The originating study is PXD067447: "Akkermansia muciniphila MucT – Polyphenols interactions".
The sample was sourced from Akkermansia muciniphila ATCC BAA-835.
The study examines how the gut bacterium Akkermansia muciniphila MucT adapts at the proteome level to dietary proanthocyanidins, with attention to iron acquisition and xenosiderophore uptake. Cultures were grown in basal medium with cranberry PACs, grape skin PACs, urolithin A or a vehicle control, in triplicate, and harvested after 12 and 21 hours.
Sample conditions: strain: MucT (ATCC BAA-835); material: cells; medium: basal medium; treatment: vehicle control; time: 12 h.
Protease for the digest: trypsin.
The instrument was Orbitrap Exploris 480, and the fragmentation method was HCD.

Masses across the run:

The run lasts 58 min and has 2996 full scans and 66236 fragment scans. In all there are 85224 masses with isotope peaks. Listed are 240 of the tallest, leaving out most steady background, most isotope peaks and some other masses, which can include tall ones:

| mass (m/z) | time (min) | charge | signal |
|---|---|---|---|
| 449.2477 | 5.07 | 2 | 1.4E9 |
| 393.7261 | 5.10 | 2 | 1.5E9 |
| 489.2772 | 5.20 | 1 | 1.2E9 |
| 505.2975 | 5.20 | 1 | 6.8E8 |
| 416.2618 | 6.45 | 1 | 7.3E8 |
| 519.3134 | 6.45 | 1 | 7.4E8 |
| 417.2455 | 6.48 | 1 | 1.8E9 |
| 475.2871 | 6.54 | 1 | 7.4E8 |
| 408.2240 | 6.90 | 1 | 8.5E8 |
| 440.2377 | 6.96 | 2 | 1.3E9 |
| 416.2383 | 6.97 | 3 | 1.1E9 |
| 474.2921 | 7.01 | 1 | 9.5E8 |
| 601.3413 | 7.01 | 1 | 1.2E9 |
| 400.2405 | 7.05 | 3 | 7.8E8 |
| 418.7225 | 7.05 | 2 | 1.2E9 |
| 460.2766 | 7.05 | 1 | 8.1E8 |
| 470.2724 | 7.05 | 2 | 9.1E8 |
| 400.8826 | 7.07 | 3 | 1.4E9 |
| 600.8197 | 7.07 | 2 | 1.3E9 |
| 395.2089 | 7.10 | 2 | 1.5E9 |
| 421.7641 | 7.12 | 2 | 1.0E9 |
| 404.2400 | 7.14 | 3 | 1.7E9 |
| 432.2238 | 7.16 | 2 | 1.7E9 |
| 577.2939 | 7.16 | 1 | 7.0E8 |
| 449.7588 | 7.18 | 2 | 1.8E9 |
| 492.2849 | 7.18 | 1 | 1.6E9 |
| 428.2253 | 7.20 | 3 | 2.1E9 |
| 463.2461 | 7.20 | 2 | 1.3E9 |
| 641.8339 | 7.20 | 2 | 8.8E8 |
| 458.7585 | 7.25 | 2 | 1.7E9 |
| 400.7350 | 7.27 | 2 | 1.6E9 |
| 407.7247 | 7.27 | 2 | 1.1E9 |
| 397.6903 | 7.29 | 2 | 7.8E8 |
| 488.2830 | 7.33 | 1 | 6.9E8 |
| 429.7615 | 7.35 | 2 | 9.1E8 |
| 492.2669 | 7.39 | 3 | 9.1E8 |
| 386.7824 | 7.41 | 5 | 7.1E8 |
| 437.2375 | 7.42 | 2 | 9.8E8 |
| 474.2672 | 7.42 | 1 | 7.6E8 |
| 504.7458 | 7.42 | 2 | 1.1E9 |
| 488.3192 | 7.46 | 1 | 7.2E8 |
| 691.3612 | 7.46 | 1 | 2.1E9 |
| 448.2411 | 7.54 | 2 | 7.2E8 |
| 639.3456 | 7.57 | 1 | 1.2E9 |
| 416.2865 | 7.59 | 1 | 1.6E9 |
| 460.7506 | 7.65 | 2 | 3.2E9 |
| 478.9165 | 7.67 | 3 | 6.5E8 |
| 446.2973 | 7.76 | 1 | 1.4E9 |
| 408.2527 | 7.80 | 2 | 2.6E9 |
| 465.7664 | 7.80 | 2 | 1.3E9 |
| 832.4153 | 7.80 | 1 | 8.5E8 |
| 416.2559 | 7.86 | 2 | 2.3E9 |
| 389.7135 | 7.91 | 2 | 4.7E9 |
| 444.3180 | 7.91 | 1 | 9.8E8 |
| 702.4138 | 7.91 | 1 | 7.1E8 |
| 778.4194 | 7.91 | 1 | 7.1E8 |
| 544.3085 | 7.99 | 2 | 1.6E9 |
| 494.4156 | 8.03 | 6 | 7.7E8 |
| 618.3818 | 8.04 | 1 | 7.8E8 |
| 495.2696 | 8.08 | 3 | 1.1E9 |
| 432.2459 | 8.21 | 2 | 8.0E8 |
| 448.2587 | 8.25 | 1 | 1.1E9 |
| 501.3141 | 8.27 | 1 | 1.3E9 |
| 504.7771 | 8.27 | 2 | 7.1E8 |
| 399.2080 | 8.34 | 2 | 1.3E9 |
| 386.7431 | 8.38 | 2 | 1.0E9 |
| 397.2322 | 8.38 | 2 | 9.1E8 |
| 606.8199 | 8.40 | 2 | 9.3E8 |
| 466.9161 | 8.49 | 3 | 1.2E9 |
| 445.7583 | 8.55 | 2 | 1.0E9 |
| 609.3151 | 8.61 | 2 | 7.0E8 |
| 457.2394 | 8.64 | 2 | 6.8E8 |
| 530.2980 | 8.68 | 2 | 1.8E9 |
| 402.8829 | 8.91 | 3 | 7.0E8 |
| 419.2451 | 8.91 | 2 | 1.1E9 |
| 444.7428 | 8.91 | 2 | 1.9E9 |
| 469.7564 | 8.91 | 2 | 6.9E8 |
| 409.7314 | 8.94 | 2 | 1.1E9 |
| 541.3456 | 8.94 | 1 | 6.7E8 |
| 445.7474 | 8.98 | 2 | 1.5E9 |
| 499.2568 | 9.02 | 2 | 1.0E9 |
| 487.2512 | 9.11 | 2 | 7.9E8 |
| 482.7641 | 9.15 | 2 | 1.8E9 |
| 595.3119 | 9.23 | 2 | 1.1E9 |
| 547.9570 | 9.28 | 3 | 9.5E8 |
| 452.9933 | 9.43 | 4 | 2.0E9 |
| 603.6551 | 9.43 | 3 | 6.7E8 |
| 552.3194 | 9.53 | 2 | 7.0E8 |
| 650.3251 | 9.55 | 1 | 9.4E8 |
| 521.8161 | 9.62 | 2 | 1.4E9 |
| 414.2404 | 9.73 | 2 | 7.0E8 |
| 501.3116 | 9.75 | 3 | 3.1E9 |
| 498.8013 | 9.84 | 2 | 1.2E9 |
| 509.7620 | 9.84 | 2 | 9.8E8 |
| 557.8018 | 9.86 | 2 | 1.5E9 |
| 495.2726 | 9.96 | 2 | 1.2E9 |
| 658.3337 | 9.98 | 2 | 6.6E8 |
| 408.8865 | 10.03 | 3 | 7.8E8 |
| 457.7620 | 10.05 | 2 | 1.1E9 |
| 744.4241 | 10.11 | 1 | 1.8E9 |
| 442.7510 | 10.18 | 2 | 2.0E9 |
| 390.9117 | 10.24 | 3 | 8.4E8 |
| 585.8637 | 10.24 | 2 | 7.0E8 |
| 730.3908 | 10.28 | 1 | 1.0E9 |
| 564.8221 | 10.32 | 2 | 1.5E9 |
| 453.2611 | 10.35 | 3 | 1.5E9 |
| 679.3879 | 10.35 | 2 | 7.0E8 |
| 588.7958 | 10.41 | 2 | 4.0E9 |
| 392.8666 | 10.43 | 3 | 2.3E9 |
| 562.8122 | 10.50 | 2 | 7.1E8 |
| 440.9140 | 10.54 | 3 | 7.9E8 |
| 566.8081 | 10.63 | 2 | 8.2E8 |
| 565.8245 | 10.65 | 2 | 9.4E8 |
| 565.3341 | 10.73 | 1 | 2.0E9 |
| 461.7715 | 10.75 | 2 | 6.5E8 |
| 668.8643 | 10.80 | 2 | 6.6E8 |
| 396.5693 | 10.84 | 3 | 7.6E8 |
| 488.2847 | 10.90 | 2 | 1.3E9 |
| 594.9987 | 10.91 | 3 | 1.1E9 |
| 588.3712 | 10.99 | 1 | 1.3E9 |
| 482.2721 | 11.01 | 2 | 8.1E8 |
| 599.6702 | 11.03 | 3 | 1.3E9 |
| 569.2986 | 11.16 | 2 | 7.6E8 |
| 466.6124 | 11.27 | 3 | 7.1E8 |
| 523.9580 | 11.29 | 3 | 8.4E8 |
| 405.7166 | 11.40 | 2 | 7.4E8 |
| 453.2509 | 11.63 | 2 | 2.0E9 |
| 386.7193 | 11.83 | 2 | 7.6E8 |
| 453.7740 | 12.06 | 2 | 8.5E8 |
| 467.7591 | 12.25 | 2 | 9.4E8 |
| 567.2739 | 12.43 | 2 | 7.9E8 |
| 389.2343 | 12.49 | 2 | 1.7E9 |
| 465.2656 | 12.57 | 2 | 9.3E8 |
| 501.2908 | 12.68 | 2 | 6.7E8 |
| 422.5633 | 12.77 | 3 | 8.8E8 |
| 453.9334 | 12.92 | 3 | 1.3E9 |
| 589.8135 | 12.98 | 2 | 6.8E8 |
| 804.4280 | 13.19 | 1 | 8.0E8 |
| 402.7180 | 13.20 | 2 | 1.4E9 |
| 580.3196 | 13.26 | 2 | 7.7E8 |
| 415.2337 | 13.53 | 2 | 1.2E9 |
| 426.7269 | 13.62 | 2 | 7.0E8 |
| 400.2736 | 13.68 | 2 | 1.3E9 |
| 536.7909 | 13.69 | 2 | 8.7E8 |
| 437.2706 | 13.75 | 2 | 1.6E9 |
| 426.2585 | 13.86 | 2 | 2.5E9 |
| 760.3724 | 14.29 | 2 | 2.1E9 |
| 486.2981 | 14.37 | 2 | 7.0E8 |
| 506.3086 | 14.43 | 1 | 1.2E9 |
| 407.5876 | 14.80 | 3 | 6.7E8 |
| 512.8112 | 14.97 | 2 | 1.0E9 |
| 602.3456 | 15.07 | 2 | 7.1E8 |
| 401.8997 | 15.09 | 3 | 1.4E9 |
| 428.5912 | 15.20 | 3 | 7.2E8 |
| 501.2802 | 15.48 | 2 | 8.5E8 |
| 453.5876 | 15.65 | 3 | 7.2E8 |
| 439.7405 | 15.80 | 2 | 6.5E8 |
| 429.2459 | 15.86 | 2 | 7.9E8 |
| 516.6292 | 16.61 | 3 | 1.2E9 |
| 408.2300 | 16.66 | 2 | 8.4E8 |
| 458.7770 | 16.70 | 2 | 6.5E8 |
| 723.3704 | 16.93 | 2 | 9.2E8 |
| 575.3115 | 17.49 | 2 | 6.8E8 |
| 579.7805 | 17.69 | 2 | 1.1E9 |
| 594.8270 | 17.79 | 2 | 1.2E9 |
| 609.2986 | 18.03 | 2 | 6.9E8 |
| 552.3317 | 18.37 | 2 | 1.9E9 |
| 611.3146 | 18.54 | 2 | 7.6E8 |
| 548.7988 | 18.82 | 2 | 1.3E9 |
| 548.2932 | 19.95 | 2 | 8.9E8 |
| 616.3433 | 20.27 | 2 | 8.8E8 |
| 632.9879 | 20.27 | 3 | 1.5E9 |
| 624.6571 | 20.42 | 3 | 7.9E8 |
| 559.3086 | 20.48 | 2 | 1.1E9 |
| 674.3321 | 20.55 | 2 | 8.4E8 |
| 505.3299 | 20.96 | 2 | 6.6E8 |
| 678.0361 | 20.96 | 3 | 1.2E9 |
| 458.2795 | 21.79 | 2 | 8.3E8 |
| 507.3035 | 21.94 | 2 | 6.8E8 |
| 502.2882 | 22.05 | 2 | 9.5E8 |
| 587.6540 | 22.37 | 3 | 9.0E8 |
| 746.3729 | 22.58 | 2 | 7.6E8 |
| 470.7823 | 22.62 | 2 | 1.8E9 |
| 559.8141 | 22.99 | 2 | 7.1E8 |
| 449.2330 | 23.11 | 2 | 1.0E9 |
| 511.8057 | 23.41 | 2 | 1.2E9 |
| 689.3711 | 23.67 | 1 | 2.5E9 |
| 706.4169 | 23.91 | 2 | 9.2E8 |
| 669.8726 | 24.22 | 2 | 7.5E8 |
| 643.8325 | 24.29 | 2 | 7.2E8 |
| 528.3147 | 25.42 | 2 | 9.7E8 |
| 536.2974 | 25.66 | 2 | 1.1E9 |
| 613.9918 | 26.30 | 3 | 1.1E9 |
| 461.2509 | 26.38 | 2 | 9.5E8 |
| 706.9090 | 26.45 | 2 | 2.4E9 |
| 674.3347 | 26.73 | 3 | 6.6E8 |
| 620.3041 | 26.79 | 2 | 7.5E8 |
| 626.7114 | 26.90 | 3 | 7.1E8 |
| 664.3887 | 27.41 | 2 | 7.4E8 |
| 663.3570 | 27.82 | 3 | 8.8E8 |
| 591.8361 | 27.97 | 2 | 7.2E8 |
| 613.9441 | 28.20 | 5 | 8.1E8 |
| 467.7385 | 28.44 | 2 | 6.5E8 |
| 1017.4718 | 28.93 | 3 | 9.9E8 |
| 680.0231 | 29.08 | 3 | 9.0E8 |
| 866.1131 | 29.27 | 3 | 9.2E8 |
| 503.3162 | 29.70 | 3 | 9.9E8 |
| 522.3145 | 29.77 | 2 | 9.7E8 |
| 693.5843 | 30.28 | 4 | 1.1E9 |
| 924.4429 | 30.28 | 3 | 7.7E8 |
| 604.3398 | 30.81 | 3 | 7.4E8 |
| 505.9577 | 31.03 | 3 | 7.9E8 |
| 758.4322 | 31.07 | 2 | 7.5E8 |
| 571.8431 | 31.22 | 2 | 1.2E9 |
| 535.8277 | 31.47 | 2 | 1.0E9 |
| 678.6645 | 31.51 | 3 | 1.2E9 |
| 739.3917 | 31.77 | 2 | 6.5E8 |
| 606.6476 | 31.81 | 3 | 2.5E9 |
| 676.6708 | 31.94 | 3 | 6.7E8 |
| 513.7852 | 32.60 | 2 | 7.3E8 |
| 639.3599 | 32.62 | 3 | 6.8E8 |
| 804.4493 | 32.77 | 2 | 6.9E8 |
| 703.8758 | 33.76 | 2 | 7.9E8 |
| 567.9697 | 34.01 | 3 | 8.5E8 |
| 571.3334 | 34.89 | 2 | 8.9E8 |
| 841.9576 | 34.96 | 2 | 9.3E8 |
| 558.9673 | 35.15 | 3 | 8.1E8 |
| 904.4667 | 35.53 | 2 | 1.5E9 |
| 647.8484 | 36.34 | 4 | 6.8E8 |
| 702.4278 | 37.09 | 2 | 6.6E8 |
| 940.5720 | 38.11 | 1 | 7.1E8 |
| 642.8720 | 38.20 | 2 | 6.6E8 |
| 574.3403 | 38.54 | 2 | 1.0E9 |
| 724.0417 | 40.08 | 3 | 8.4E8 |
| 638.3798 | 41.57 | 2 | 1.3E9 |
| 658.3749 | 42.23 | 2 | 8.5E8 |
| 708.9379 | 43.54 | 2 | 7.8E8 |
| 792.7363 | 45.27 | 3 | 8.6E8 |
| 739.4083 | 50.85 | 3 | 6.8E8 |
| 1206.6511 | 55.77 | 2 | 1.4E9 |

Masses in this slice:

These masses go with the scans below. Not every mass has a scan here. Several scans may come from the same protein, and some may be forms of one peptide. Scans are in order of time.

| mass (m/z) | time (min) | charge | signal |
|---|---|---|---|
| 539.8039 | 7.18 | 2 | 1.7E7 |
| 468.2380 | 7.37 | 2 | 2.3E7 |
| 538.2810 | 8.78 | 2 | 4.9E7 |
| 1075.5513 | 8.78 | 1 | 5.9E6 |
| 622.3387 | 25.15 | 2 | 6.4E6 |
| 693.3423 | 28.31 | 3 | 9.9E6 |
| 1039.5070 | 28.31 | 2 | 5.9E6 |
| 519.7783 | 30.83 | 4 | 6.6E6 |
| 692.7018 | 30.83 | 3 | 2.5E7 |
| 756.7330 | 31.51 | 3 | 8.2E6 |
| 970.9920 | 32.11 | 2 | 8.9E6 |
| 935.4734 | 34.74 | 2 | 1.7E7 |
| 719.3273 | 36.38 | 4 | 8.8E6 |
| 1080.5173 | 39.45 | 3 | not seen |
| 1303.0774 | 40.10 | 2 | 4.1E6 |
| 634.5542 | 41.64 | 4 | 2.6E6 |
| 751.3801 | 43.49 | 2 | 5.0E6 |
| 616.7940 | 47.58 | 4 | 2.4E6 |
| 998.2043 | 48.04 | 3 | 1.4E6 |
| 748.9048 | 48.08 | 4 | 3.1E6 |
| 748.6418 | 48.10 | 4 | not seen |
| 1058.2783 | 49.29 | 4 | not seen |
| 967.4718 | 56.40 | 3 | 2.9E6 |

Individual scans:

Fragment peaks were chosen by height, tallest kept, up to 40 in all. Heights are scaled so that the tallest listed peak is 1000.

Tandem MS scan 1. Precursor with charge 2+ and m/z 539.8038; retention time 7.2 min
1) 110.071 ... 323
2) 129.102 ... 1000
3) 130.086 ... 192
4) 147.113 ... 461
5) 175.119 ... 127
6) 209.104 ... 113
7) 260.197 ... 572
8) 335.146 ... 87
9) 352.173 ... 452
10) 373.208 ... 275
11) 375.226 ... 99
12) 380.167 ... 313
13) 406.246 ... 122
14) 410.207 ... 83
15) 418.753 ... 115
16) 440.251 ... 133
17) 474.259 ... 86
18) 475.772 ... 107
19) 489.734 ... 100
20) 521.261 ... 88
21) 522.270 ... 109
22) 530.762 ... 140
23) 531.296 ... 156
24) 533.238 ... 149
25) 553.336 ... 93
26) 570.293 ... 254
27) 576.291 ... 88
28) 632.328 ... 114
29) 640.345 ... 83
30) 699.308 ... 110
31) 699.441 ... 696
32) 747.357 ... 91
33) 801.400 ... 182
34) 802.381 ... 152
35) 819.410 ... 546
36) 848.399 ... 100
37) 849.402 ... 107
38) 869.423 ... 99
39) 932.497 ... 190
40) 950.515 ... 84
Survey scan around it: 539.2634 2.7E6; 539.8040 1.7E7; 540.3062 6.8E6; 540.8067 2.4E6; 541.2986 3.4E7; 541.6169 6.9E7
Matched peaks:
mz,ion
147.113,y1
260.197,y2
375.226,y3
699.441,y6
418.753,y7^2
475.772,y8^2
380.167,b4
576.291,b6
819.410,b8
410.207,b8^2
932.497,b9
129.102,y1-H2O
130.086,y1-NH3
801.400,b8-H2O
802.381,b8-NH3
352.173,a4
531.296,precursor-NH3^2
440.251,internal-PVKD
553.336,internal-PVKDL
110.071,immonium H
Interpretation: GANHPVKDLK (99%)
From: Carbamoyl phosphate synthase small chain (carA, B2URJ0)

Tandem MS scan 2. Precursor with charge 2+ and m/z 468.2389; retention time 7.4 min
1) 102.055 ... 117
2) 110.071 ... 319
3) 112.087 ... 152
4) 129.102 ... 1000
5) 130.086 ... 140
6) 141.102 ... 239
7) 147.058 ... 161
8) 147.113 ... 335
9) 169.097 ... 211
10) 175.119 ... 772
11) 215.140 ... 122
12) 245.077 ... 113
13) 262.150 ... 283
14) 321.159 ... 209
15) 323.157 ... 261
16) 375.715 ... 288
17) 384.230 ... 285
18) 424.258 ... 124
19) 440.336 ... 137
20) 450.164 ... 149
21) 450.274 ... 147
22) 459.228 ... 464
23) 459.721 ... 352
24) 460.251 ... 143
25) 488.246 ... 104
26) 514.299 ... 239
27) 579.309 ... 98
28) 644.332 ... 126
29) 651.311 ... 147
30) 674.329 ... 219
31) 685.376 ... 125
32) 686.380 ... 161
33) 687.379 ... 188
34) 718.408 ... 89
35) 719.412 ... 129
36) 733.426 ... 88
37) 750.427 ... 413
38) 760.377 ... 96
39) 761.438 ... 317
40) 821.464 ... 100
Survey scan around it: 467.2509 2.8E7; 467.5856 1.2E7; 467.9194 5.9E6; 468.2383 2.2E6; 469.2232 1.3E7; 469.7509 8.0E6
Matched peaks:
mz,ion
175.119,y1
262.150,y2
488.246,y4
651.311,y5
674.329,b5
459.228,precursor-H2O^2
459.721,precursor-NH3^2
102.055,immonium E
112.087,immonium R-NH3
Interpretation: QRYPESR (95%)
From: UDP-N-acetylmuramate (Amuc_0681, B2UPY3)

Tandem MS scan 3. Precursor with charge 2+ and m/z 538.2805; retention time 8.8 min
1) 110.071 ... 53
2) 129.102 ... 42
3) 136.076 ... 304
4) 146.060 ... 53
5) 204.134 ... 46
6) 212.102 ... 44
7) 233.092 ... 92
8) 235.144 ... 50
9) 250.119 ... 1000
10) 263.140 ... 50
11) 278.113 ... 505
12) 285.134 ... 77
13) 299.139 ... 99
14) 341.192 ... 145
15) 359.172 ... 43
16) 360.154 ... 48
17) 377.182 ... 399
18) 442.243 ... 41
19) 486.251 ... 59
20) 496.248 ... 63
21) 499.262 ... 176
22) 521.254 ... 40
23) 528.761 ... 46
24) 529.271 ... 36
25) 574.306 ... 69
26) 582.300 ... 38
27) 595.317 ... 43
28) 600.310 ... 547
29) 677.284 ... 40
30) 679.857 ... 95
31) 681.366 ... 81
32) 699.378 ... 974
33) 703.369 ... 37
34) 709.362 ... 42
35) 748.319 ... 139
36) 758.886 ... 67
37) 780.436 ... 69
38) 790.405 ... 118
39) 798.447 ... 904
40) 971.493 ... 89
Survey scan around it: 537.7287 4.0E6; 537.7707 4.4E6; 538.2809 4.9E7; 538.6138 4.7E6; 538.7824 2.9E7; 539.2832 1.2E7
Matched peaks:
mz,ion
204.134,y2
341.192,y3
442.243,y4
499.262,y5
600.310,y6
699.378,y7
798.447,y8
278.113,b2
377.182,b3
129.102,y1-H2O
582.300,y6-H2O
681.366,y7-H2O
780.436,y8-H2O
359.172,b3-H2O
360.154,b3-NH3
250.119,a2
529.271,precursor-H2O^2
235.144,internal-YV-CO
263.140,internal-YV
110.071,immonium H
136.076,immonium Y
Interpretation: NYVVTGTHGK (99%)
From: UDP-N-acetylmuramate (Amuc_0681, B2UPY3)

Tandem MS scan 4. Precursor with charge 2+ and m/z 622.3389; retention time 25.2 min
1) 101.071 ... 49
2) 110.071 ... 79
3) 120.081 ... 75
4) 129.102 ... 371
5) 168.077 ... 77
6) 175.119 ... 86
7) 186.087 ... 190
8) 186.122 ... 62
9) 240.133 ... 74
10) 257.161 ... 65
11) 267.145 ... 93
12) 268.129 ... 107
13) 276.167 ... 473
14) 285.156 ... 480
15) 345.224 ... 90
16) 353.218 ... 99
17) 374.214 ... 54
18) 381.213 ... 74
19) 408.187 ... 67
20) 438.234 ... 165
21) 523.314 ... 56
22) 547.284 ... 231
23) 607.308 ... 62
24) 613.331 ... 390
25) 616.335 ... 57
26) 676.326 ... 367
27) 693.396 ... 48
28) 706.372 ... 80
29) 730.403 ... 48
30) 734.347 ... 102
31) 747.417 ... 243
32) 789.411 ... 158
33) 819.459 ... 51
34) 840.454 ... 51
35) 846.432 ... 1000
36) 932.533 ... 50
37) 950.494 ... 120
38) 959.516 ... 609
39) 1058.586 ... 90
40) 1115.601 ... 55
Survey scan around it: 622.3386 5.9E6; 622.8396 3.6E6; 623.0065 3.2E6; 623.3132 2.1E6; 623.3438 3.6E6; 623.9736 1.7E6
Matched peaks:
mz,ion
175.119,y1
276.167,y2
547.284,y5
676.326,y6
789.411,y7
846.432,y8
959.516,y9
1058.586,y10
1115.601,y11
186.087,b2
285.156,b3
168.077,b2-H2O
267.145,b3-H2O
268.129,b3-NH3
381.213,b4-NH3
438.234,b5-NH3
950.494,b10-H2O
101.071,a1
257.161,a3
613.331,precursor-H2O^2
Interpretation: QGVIGIEGVDTR (99%)
From: Carbamoyl phosphate synthase small chain (carA, B2URJ0)

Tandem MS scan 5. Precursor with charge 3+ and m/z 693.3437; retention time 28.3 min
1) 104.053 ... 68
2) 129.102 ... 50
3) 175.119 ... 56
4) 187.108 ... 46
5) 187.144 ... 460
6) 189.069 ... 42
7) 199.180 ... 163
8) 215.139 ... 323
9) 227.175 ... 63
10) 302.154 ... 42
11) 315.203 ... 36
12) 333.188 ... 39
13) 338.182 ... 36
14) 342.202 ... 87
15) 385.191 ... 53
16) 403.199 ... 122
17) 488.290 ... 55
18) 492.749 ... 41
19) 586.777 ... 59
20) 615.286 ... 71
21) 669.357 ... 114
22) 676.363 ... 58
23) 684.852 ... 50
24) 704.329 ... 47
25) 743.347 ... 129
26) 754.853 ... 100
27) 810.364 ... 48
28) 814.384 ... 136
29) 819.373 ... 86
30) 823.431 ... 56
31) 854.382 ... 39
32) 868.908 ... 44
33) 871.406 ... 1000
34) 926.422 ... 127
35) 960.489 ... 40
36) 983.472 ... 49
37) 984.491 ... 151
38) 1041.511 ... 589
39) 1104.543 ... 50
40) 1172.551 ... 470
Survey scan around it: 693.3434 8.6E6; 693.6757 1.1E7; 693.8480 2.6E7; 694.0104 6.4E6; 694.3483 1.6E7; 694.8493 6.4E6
Matched peaks:
mz,ion
175.119,y1
333.188,y3
676.363,y6
823.431,y7
960.489,y8
1104.543,y10
704.329,y13^2
754.853,y14^2
819.373,y15^2
868.908,y16^2
926.422,y17^2
227.175,b2
342.202,b3
810.364,y15-H2O^2
743.347,b14-H2O^2
199.180,a2
Interpretation: ILDVETSTDGSHFTLEGTR (99%)
From: UDP-N-acetylmuramate (Amuc_0681, B2UPY3)
Apparently also in the isolation window: TLMGIGAQNYYR (2+, m/z 693.85): b2 215.139, y2 338.182, b4 403.199, y4 615.286, y6 814.384, y7 871.406, y8 984.491, y9 1041.511, y10 1172.551

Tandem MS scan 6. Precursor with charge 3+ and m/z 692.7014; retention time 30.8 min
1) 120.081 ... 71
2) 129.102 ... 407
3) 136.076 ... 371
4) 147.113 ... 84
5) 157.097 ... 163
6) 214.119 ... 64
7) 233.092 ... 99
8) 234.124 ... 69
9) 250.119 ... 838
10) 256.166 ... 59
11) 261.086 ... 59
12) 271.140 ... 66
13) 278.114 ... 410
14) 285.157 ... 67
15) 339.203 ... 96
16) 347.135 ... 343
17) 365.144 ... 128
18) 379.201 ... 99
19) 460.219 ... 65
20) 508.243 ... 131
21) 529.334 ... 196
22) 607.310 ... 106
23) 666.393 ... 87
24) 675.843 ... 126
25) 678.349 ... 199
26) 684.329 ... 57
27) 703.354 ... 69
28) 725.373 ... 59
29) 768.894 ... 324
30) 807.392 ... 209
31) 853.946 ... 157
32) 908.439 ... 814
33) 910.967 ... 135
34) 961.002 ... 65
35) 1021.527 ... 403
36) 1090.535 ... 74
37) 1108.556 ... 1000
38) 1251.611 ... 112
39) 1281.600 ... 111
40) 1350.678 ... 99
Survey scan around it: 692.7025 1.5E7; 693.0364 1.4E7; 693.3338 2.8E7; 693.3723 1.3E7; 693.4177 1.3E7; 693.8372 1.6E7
Matched peaks:
mz,ion
147.113,y1
529.334,y5
666.393,y6
1251.611,y11
1350.678,y12
675.843,y12^2
725.373,y13^2
768.894,y14^2
853.946,y16^2
910.967,y17^2
157.097,b2
256.166,b3
129.102,a2
271.140,internal-VNG
285.157,internal-NGI
120.081,immonium F
Interpretation: GVVNGISVVDDFAHHPTAIK (99%)
From: UDP-N-acetylmuramate (Amuc_0681, B2UPY3)
Apparently also in the isolation window: NYSITEAVETMK (2+, m/z 693.34): b2 278.114, b3 365.144, y3 379.201, y4 508.243, y5 607.310, y6 678.349, y7 807.392, y8 908.439, y9 1021.527, y10 1108.556

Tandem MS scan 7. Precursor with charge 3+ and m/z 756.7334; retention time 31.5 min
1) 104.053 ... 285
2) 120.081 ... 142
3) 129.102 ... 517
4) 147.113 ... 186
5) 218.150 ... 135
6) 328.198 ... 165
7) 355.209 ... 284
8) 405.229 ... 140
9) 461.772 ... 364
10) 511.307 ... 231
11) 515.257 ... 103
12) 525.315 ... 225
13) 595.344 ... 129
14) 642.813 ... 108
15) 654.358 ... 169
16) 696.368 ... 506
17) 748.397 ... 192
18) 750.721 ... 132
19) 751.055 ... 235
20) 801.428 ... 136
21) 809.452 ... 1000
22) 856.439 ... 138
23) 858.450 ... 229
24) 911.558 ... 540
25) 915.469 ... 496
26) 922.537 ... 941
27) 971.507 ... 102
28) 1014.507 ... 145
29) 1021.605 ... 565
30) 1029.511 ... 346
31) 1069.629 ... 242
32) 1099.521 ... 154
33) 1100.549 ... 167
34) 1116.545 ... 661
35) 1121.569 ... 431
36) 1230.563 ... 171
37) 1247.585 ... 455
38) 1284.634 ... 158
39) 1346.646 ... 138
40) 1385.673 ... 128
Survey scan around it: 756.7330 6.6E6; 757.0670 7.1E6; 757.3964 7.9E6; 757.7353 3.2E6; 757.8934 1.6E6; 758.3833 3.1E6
Matched peaks:
mz,ion
147.113,y1
218.150,y2
355.209,y3
525.315,y5
654.358,y6
801.428,y7
858.450,y8
915.469,y9
1029.511,y10
515.257,y10^2
1116.545,y11
1247.585,y12
1346.646,y13
328.198,b3
696.368,b7
809.452,b8
405.229,b8^2
922.537,b9
461.772,b9^2
1021.605,b10
511.307,b10^2
129.102,y1-H2O
1099.521,y11-NH3
1230.563,y12-NH3
751.055,precursor-NH3^3
595.344,internal-PGDVIL
104.053,immonium M
120.081,immonium F
Interpretation: KAQPGDVILVMSNGGFEGIHAK (99%)
From: UDP-N-acetylmuramate (Amuc_0681, B2UPY3)

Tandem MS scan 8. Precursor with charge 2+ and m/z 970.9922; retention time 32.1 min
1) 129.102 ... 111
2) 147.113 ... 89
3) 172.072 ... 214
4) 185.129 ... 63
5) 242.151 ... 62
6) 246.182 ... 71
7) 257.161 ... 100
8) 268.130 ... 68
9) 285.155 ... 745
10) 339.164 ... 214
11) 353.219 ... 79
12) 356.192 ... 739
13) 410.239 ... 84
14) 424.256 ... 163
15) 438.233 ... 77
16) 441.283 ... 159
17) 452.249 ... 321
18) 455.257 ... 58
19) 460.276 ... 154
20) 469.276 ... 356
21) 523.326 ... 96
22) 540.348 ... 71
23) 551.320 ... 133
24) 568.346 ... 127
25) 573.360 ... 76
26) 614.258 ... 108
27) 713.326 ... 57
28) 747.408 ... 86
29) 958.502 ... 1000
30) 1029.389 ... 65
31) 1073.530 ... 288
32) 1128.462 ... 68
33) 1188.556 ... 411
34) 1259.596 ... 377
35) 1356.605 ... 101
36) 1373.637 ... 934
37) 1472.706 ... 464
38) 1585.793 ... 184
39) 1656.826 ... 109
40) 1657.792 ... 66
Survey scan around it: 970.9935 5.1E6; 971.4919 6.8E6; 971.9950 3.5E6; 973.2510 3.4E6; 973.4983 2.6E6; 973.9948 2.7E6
Matched peaks:
mz,ion
147.113,y1
246.182,y2
460.276,y4
573.360,y5
747.408,y6
958.502,y8
1073.530,y9
1188.556,y10
1259.596,y11
1373.637,y12
1472.706,y13
1585.793,y14
1656.826,y15
172.072,b2
285.155,b3
356.192,b4
469.276,b5
568.346,b6
129.102,y1-H2O
1356.605,y12-NH3
268.130,b3-NH3
339.164,b4-NH3
452.249,b5-NH3
551.320,b6-NH3
257.161,a3
441.283,a5
540.348,a6
185.129,internal-LA
242.151,internal-GLA
614.258,internal-PNC[Propionamide]LD
713.326,internal-PNC[Propionamide]LDV
Interpretation: NGLALVNADDPNC[Propionamide]LDVVK (90%)
From: UDP-N-acetylmuramate (Amuc_0681, B2UPY3)

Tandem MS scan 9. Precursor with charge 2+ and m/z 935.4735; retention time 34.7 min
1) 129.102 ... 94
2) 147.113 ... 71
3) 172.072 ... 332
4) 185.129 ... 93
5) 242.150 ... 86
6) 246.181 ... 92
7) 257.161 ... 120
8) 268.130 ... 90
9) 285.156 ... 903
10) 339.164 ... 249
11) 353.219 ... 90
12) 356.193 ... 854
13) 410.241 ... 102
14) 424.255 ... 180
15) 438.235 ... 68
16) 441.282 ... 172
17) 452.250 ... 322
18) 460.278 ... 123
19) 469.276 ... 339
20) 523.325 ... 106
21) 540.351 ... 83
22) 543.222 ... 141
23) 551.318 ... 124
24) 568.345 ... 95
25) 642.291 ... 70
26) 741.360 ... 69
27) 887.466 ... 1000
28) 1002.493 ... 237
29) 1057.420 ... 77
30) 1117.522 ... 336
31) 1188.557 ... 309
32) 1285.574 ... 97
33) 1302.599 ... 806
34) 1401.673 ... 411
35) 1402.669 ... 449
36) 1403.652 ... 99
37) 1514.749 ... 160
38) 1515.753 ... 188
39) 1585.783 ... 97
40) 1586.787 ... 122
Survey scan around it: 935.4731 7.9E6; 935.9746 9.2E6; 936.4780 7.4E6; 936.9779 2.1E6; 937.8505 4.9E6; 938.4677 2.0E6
Relative to scan 8, this peptide measures about 71.04 Da lighter. Recurring here: scan 8's b2, b3, b4, b5, b6, y1, y2 and y4. Shifted by that mass: that scan's y8 to 887.466, y9 to 1002.493, y10 to 1117.522, y11 to 1188.557, y12 to 1302.599.
Matched peaks:
mz,ion
147.113,y1
246.181,y2
460.278,y4
887.466,y8
1002.493,y9
1117.522,y10
1188.557,y11
1302.599,y12
1401.673,y13
1514.749,y14
1585.783,y15
172.072,b2
285.156,b3
356.193,b4
469.276,b5
568.345,b6
129.102,y1-H2O
1285.574,y12-NH3
268.130,b3-NH3
339.164,b4-NH3
452.250,b5-NH3
551.318,b6-NH3
257.161,a3
441.282,a5
540.351,a6
185.129,internal-LA
242.150,internal-GLA
543.222,internal-PNCLD
642.291,internal-PNCLDV
1402.669,y13 isotope
1515.753,y14 isotope
1586.787,y15 isotope
Interpretation: NGLALVNADDPNCLDVVK (99%)
From: UDP-N-acetylmuramate (Amuc_0681, B2UPY3)

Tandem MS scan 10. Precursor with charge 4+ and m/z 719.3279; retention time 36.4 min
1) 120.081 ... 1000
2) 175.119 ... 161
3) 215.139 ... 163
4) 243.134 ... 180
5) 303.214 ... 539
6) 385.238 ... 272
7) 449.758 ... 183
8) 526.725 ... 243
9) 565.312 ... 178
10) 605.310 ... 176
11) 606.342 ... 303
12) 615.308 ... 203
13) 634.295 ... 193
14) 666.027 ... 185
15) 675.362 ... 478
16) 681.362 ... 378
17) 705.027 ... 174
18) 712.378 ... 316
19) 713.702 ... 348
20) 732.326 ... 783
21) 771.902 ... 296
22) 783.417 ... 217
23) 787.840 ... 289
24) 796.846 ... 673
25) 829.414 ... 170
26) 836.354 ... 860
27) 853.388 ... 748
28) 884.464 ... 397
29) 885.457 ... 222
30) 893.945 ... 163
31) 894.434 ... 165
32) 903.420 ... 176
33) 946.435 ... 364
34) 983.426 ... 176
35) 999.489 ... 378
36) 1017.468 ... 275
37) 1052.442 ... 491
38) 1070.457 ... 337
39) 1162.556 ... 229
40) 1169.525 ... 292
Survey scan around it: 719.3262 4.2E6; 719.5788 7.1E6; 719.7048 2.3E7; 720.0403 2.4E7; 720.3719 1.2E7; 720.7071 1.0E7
Matched peaks:
mz,ion
175.119,y1
303.214,y2
565.312,y4
712.378,y5
783.417,y6
884.464,y7
999.489,y8
1162.556,y9
732.326,y12^2
796.846,y13^2
853.388,y14^2
946.435,y16^2
634.295,b6
836.354,b8
983.426,b9
1070.457,b10
1169.525,b11
787.840,y13-H2O^2
1052.442,b10-H2O
526.725,b10-H2O^2
215.139,internal-LE-CO
243.134,internal-LE
120.081,immonium F
Interpretation: GGRFTDSDFSVLEGDEYDTAFFDKR (99%)
From: UDP-N-acetylmuramate (Amuc_0681, B2UPY3)

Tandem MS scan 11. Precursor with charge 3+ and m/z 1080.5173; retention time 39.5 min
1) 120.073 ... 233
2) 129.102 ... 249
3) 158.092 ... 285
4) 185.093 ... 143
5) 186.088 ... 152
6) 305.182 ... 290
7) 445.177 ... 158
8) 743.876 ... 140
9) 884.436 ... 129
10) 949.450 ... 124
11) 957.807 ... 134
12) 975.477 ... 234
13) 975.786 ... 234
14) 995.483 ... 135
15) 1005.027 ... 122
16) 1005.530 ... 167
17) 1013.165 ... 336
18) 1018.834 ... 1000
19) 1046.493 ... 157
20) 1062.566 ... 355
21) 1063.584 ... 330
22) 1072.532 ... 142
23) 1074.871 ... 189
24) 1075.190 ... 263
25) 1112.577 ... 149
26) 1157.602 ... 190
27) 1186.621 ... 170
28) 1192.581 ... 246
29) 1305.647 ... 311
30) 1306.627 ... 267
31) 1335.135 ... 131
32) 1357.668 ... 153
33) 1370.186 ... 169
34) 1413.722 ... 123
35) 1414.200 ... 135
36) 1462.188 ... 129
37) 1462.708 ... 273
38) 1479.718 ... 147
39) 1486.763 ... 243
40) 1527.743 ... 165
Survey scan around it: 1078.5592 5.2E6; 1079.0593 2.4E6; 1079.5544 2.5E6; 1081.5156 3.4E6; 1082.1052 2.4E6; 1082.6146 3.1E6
Matched peaks:
mz,ion
305.182,y3
1157.602,y11
1486.763,y14
743.876,y14^2
884.436,y17^2
1005.027,y19^2
1305.647,y25^2
1370.186,y26^2
1527.743,y29^2
1018.834,y29^3
186.088,b2
129.102,y1-H2O
158.092,a2
445.177,internal-PSME
1005.530,y19^2 isotope
Interpretation: NAPSMEGCNIVDKIGSHPMTPEEVDALVTGK (90%)
From: Carbamoyl phosphate synthase small chain (carA, B2URJ0)

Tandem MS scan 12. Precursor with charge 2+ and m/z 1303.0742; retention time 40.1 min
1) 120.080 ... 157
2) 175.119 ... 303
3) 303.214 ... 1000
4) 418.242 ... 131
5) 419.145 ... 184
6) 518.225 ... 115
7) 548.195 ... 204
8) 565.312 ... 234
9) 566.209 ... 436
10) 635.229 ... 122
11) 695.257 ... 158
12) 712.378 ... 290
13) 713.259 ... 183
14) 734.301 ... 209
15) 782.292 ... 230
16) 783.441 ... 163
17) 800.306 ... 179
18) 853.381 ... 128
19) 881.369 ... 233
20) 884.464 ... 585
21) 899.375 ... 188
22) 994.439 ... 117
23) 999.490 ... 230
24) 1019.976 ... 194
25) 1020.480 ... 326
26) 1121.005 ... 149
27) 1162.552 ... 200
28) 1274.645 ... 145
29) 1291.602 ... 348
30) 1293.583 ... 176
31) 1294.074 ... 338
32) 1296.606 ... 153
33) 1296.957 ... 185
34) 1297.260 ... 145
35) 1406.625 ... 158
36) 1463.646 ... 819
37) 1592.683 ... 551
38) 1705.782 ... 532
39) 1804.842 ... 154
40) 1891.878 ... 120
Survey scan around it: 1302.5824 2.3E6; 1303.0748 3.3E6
Matched peaks:
mz,ion
175.119,y1
303.214,y2
418.242,y3
565.312,y4
712.378,y5
884.464,y7
999.490,y8
1162.552,y9
1291.602,y10
1406.625,y11
1463.646,y12
1592.683,y13
1705.782,y14
853.381,y14^2
1804.842,y15
1891.878,y16
1019.976,y17^2
1121.005,y19^2
566.209,b5
800.306,b7
899.375,b8
548.195,b5-H2O
782.292,b7-H2O
881.369,b8-H2O
1293.583,precursor-H2O^2
1294.074,precursor-NH3^2
120.080,immonium F
1020.480,y17^2 isotope
Interpretation: FTDSDFSVLEGDEYDTAFFDKR as its M+1 isotope (99%)
From: UDP-N-acetylmuramate (Amuc_0681, B2UPY3)

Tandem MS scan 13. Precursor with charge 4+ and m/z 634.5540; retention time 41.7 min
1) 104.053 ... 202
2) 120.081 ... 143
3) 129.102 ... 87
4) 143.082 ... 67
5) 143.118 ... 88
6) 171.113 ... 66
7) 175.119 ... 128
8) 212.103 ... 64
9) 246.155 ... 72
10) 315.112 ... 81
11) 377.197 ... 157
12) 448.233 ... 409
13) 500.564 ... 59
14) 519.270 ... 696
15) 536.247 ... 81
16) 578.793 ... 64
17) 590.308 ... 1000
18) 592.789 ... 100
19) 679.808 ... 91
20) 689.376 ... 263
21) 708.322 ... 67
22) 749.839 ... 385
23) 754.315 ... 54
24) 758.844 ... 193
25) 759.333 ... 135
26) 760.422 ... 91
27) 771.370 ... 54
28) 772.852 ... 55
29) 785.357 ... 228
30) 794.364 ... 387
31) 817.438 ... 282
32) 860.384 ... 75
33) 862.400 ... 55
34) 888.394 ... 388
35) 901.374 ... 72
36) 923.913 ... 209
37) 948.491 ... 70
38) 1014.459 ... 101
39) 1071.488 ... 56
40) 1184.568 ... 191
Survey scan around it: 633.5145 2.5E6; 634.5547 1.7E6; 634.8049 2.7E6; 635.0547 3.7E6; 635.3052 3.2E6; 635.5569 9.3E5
Matched peaks:
mz,ion
175.119,y1
246.155,y2
377.197,y3
448.233,y4
519.270,y5
590.308,y6
689.376,y7
760.422,y8
817.438,y9
754.315,b6
901.374,b7
1014.459,b8
1071.488,b9
536.247,b9^2
1184.568,b10
592.789,b10^2
679.808,b11^2
708.322,b12^2
758.844,b13^2
794.364,b14^2
888.394,b16^2
923.913,b17^2
315.112,b3-H2O
749.839,b13-H2O^2
785.357,b14-H2O^2
143.082,internal-AA
143.118,internal-LG-CO
171.113,internal-LG
104.053,immonium M
120.081,immonium F
Interpretation: MNSHFHFLGIC[Propionamide]GTAMGAVAAAMAR (90%)
From: UDP-N-acetylmuramate (Amuc_0681, B2UPY3)

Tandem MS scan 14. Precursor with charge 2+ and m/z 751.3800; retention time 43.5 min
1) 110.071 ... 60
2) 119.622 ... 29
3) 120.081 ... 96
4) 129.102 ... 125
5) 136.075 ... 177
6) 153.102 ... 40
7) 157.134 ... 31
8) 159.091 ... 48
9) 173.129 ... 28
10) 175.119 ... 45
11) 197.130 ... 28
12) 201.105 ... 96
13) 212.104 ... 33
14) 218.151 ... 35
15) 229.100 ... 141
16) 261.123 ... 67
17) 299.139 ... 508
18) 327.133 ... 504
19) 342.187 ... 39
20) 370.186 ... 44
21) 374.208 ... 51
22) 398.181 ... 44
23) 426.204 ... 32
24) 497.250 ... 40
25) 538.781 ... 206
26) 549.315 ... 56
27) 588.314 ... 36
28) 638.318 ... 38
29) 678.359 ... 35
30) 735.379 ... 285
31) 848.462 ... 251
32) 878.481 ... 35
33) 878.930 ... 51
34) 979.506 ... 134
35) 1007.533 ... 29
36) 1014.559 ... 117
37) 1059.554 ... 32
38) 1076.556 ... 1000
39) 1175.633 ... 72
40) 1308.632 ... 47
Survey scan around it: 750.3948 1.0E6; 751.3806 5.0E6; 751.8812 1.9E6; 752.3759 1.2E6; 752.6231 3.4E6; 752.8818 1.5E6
Matched peaks:
mz,ion
175.119,y1
549.315,y4
678.359,y5
735.379,y6
848.462,y7
979.506,y8
1076.556,y9
538.781,y9^2
1175.633,y10
588.314,y10^2
327.133,b2
426.204,b3
299.139,a2
197.130,internal-VP
201.105,internal-PM-CO
229.100,internal-PM
342.187,internal-PMI
120.081,immonium F
136.075,immonium Y
Interpretation: YYVPMIGEFNIR (99%)
From: UDP-N-acetylmuramate (Amuc_0681, B2UPY3)

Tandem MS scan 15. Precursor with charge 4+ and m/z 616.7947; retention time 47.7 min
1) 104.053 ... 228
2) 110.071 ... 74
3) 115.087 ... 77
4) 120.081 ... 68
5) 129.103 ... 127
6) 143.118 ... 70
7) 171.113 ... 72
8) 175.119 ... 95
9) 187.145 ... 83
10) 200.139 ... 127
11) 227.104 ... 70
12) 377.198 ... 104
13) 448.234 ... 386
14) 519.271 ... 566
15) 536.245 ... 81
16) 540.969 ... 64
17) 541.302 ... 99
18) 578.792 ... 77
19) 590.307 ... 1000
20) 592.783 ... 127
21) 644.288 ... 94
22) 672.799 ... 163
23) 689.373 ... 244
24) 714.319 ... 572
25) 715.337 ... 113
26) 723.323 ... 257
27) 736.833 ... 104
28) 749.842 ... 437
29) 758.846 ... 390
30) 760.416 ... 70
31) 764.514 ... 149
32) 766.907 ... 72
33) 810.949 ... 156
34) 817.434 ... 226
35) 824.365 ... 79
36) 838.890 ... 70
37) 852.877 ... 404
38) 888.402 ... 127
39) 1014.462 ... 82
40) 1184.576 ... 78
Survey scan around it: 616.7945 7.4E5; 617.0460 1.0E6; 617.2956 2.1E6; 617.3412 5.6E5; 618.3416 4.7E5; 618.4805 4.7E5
Relative to scan 13, the neutral mass is about 71.04 Da lighter. The peaks in common include that scan's y1, y3, y4, y5, y6, y7, y8 and y9. Shifted by that mass, divided by the ion's charge: scan 13's b11^2 to 644.288, b12^2 to 672.799, b13^2 to 723.323, b14^2 to 758.846, b16^2 to 852.877.
Matched peaks:
mz,ion
175.119,y1
377.198,y3
448.234,y4
519.271,y5
590.307,y6
689.373,y7
760.416,y8
817.434,y9
1014.462,b8
536.245,b9^2
1184.576,b10
592.783,b10^2
644.288,b11^2
672.799,b12^2
723.323,b13^2
758.846,b14^2
824.365,b15^2
852.877,b16^2
888.402,b17^2
714.319,b13-H2O^2
749.842,b14-H2O^2
143.118,internal-LG-CO
171.113,internal-LG
104.053,immonium M
110.071,immonium H
120.081,immonium F
Interpretation: MNSHFHFLGICGTAMGAVAAAMAR (99%)
From: UDP-N-acetylmuramate (Amuc_0681, B2UPY3)

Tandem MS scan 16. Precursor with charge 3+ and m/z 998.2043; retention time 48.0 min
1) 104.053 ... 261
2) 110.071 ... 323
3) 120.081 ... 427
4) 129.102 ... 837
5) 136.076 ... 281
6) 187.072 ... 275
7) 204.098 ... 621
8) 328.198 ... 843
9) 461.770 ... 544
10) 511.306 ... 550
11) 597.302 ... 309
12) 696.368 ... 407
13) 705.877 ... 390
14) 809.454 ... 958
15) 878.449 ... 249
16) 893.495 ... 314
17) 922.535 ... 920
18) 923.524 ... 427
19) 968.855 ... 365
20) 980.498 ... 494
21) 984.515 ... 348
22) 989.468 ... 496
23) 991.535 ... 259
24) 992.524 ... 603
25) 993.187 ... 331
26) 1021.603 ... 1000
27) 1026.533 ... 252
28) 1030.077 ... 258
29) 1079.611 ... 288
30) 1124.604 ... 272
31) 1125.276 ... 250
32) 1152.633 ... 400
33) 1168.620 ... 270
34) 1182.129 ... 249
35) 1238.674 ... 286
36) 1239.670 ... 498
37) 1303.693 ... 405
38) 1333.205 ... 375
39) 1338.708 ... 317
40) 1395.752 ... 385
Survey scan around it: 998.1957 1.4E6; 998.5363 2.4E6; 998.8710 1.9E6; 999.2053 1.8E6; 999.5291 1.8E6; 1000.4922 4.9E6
Compared with scan 7, this peptide measures about 724.41 Da heavier. Shared peaks include that scan's b3, b7, b8, b9, b9^2, b10 and b10^2. Moved by the same mass: that scan's y3 to 1079.611 (y10 here).
Matched peaks:
mz,ion
204.098,y2
1079.611,y10
1333.205,y26^2
328.198,b3
597.302,b6
696.368,b7
809.454,b8
922.535,b9
461.770,b9^2
1021.603,b10
511.306,b10^2
1152.633,b11
1239.670,b12
705.877,b14^2
1182.129,b23^2
1238.674,b24^2
1338.708,b26^2
187.072,y2-NH3
992.524,precursor-NH3^3
104.053,immonium M
110.071,immonium H
120.081,immonium F
Interpretation: KAQPGDVILVMSNGGFEGIHAKLLEALNA (99%)
From: UDP-N-acetylmuramate (Amuc_0681, B2UPY3)

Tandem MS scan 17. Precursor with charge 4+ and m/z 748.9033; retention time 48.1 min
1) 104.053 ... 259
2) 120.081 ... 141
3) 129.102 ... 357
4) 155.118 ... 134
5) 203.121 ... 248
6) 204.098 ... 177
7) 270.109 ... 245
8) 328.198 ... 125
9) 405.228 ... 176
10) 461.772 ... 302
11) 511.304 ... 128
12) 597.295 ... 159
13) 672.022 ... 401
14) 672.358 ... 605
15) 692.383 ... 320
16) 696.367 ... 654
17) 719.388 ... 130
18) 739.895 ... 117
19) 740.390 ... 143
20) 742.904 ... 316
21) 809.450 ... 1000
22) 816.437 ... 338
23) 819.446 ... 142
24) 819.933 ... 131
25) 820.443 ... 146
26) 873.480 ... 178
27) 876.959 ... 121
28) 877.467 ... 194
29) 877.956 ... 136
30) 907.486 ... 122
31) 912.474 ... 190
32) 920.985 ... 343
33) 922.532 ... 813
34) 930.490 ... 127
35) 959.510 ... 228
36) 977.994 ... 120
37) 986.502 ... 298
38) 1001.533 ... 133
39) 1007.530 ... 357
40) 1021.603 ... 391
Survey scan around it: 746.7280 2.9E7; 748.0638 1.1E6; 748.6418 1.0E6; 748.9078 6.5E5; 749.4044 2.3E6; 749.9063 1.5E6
The same neutral mass as scan 16, in a different charge state and at about the same time. Recurring here: scan 16's b6, b7, b8, b9, b9^2, b10, b10^2 and y2.
Matched peaks:
mz,ion
204.098,y2
820.443,y16^2
877.467,y17^2
920.985,y18^2
986.502,y19^2
328.198,b3
597.295,b6
696.367,b7
809.450,b8
405.228,b8^2
922.532,b9
461.772,b9^2
1021.603,b10
511.304,b10^2
912.474,y18-NH3^2
977.994,y19-NH3^2
270.109,internal-PGD
104.053,immonium M
120.081,immonium F
Interpretation: KAQPGDVILVMSNGGFEGIHAKLLEALNA (90%)
From: UDP-N-acetylmuramate (Amuc_0681, B2UPY3)

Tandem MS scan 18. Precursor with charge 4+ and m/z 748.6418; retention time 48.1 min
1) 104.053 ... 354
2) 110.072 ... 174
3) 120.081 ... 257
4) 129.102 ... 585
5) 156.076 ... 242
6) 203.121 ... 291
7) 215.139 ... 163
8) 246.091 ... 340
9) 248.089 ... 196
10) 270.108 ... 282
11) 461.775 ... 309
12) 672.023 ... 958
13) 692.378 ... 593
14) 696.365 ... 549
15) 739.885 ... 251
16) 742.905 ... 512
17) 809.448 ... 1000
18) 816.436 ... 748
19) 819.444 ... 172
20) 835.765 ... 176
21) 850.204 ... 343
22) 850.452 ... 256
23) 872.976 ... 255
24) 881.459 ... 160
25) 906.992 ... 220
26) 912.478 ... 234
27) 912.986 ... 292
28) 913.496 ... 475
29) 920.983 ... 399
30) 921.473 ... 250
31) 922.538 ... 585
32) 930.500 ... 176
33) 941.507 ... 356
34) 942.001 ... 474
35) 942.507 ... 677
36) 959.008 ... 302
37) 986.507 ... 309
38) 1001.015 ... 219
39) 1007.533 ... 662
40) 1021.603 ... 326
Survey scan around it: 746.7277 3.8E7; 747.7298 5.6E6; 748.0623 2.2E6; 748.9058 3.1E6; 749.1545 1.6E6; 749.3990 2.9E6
Matched peaks:
mz,ion
912.478,y18^2
696.365,b7
809.448,b8
922.538,b9
461.775,b9^2
1021.603,b10
270.108,internal-PGD
104.053,immonium M
110.072,immonium H
120.081,immonium F
912.986,y18^2 isotope
Interpretation: KAQPGDVILVM[Oxidation]SN[Ammonia-loss]GGFEGIHAKLLEALNA (15%); KAQPGDVILVM[Oxidation]SNGGFEGIHAKLLEALN[Ammonia-loss]A (15%)
Positional isomers that this scan does not fully resolve.
From: UDP-N-acetylmuramate (Amuc_0681, B2UPY3), if the peptide is right

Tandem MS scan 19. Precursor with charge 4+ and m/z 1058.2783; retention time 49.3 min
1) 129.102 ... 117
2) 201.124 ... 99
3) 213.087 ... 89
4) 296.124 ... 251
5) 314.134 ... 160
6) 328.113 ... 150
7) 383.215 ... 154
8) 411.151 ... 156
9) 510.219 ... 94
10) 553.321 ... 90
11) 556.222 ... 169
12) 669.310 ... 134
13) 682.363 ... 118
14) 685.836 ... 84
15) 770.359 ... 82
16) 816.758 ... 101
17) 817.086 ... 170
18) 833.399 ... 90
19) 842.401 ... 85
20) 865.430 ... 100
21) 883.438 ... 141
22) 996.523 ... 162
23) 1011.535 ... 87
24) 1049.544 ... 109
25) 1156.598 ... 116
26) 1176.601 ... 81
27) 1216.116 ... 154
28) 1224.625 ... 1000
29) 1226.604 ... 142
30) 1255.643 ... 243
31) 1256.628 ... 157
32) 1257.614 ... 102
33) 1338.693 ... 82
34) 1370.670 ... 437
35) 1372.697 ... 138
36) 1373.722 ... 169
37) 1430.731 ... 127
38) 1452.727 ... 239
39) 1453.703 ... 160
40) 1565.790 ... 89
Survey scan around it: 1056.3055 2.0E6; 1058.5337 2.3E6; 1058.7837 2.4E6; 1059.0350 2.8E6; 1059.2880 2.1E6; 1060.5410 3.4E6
Matched peaks:
mz,ion
383.215,y3
553.321,y5
682.363,y6
996.523,y9
1338.693,y12
1452.727,y13
1565.790,y14
1011.535,y18^2
1224.625,y22^2
816.758,y22^3
1430.731,y26^2
201.124,b2
1255.643,b12
1370.670,b13
685.836,b13^2
842.401,b16^2
1216.116,y22-NH3^2
833.399,b16-H2O^2
213.087,internal-DP
296.124,internal-PDT-H2O
314.134,internal-PDT
328.113,internal-DPD
556.222,internal-PDDVE
669.310,internal-PDDVEI
817.086,y22^3 isotope
Interpretation: ISITSQNHGFAVDPDTVPDDVEITLINLNDNTVEGIAHR (90%)
From: Carbamoyl phosphate synthase small chain (carA, B2URJ0)

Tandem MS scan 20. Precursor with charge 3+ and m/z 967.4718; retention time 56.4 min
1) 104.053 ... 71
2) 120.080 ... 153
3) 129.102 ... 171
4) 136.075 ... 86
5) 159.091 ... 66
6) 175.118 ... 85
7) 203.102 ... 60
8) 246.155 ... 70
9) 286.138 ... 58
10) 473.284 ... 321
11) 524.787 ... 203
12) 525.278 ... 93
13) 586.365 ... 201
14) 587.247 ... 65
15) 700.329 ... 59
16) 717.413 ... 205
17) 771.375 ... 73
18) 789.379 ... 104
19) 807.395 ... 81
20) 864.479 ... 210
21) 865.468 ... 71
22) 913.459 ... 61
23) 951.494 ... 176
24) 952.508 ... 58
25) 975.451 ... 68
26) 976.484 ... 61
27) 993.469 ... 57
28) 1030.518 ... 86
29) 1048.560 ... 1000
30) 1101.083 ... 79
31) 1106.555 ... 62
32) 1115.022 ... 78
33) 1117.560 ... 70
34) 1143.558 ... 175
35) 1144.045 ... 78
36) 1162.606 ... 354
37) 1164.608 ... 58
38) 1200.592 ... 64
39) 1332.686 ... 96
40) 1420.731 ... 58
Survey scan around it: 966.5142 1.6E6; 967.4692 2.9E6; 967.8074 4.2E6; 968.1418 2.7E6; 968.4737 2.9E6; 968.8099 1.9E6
Matched peaks:
mz,ion
175.118,y1
246.155,y2
473.284,y5
586.365,y6
717.413,y7
864.479,y8
951.494,y9
1048.560,y10
524.787,y10^2
1162.606,y11
1332.686,y13
203.102,b2
807.395,b8
993.469,b9
1106.555,b10
286.138,b3-H2O
789.379,b8-H2O
975.451,b9-H2O
104.053,immonium M
120.080,immonium F
159.091,immonium W
Interpretation: TTTTSMLAWLMEDSGLNPSFMIGGIAR (99%)
From: UDP-N-acetylmuramate (Amuc_0681, B2UPY3)

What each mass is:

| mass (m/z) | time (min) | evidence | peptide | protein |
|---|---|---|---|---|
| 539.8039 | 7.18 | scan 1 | GANHPVKDLK | carA |
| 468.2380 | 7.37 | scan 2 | QRYPESR | UDP-N-acetylmuramate (B2UPY3) |
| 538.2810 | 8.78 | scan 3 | NYVVTGTHGK | UDP-N-acetylmuramate (B2UPY3) |
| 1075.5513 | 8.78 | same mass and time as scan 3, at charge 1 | NYVVTGTHGK | UDP-N-acetylmuramate (B2UPY3) |
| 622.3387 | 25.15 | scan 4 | QGVIGIEGVDTR | carA |
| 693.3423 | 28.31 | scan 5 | ILDVETSTDGSHFTLEGTR | UDP-N-acetylmuramate (B2UPY3) |
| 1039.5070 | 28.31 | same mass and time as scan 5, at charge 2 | ILDVETSTDGSHFTLEGTR | UDP-N-acetylmuramate (B2UPY3) |
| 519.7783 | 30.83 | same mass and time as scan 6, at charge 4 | GVVNGISVVDDFAHHPTAIK | UDP-N-acetylmuramate (B2UPY3) |
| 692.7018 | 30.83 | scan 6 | GVVNGISVVDDFAHHPTAIK | UDP-N-acetylmuramate (B2UPY3) |
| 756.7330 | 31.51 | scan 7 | KAQPGDVILVMSNGGFEGIHAK | UDP-N-acetylmuramate (B2UPY3) |
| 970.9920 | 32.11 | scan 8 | NGLALVNADDPNC[Propionamide]LDVVK | UDP-N-acetylmuramate (B2UPY3) |
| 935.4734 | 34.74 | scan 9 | NGLALVNADDPNCLDVVK | UDP-N-acetylmuramate (B2UPY3) |
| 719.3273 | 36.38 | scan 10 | GGRFTDSDFSVLEGDEYDTAFFDKR | UDP-N-acetylmuramate (B2UPY3) |
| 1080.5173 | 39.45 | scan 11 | NAPSMEGCNIVDKIGSHPMTPEEVDALVTGK | carA |
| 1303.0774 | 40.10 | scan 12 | FTDSDFSVLEGDEYDTAFFDKR as its M+1 isotope | UDP-N-acetylmuramate (B2UPY3) |
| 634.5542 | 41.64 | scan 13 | MNSHFHFLGIC[Propionamide]GTAMGAVAAAMAR | UDP-N-acetylmuramate (B2UPY3) |
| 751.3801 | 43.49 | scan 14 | YYVPMIGEFNIR | UDP-N-acetylmuramate (B2UPY3) |
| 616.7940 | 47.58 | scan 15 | MNSHFHFLGICGTAMGAVAAAMAR | UDP-N-acetylmuramate (B2UPY3) |
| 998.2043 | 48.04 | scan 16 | KAQPGDVILVMSNGGFEGIHAKLLEALNA | UDP-N-acetylmuramate (B2UPY3) |
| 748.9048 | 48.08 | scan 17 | KAQPGDVILVMSNGGFEGIHAKLLEALNA | UDP-N-acetylmuramate (B2UPY3) |
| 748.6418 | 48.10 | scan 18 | KAQPGDVILVM[Oxidation]SN[Ammonia-loss]GGFEGIHAKLLEALNA (only a guess) | UDP-N-acetylmuramate (B2UPY3), if the peptide is right |
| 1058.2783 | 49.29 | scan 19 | ISITSQNHGFAVDPDTVPDDVEITLINLNDNTVEGIAHR | carA |
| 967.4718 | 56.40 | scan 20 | TTTTSMLAWLMEDSGLNPSFMIGGIAR | UDP-N-acetylmuramate (B2UPY3) |

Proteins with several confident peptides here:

- Scans 1, 4, 11 and 19: 4 peptides of Carbamoyl phosphate synthase small chain (carA, B2URJ0). These scans cover residues 103-114, 145-175, 281-290 and 294-332 of its 372 residues.
- Scans 2, 3, 5, 6, 7, 8, 9, 10, 12, 13, 14, 15, 16, 17 and 20: 12 peptides of UDP-N-acetylmuramate (Amuc_0681, B2UPY3). These scans cover residues 1-24, 107-143, 148-172, 216-233, 252-282, 319-338, 346-352 and 432-460 of its 460 residues. Scan 18 may belong here too.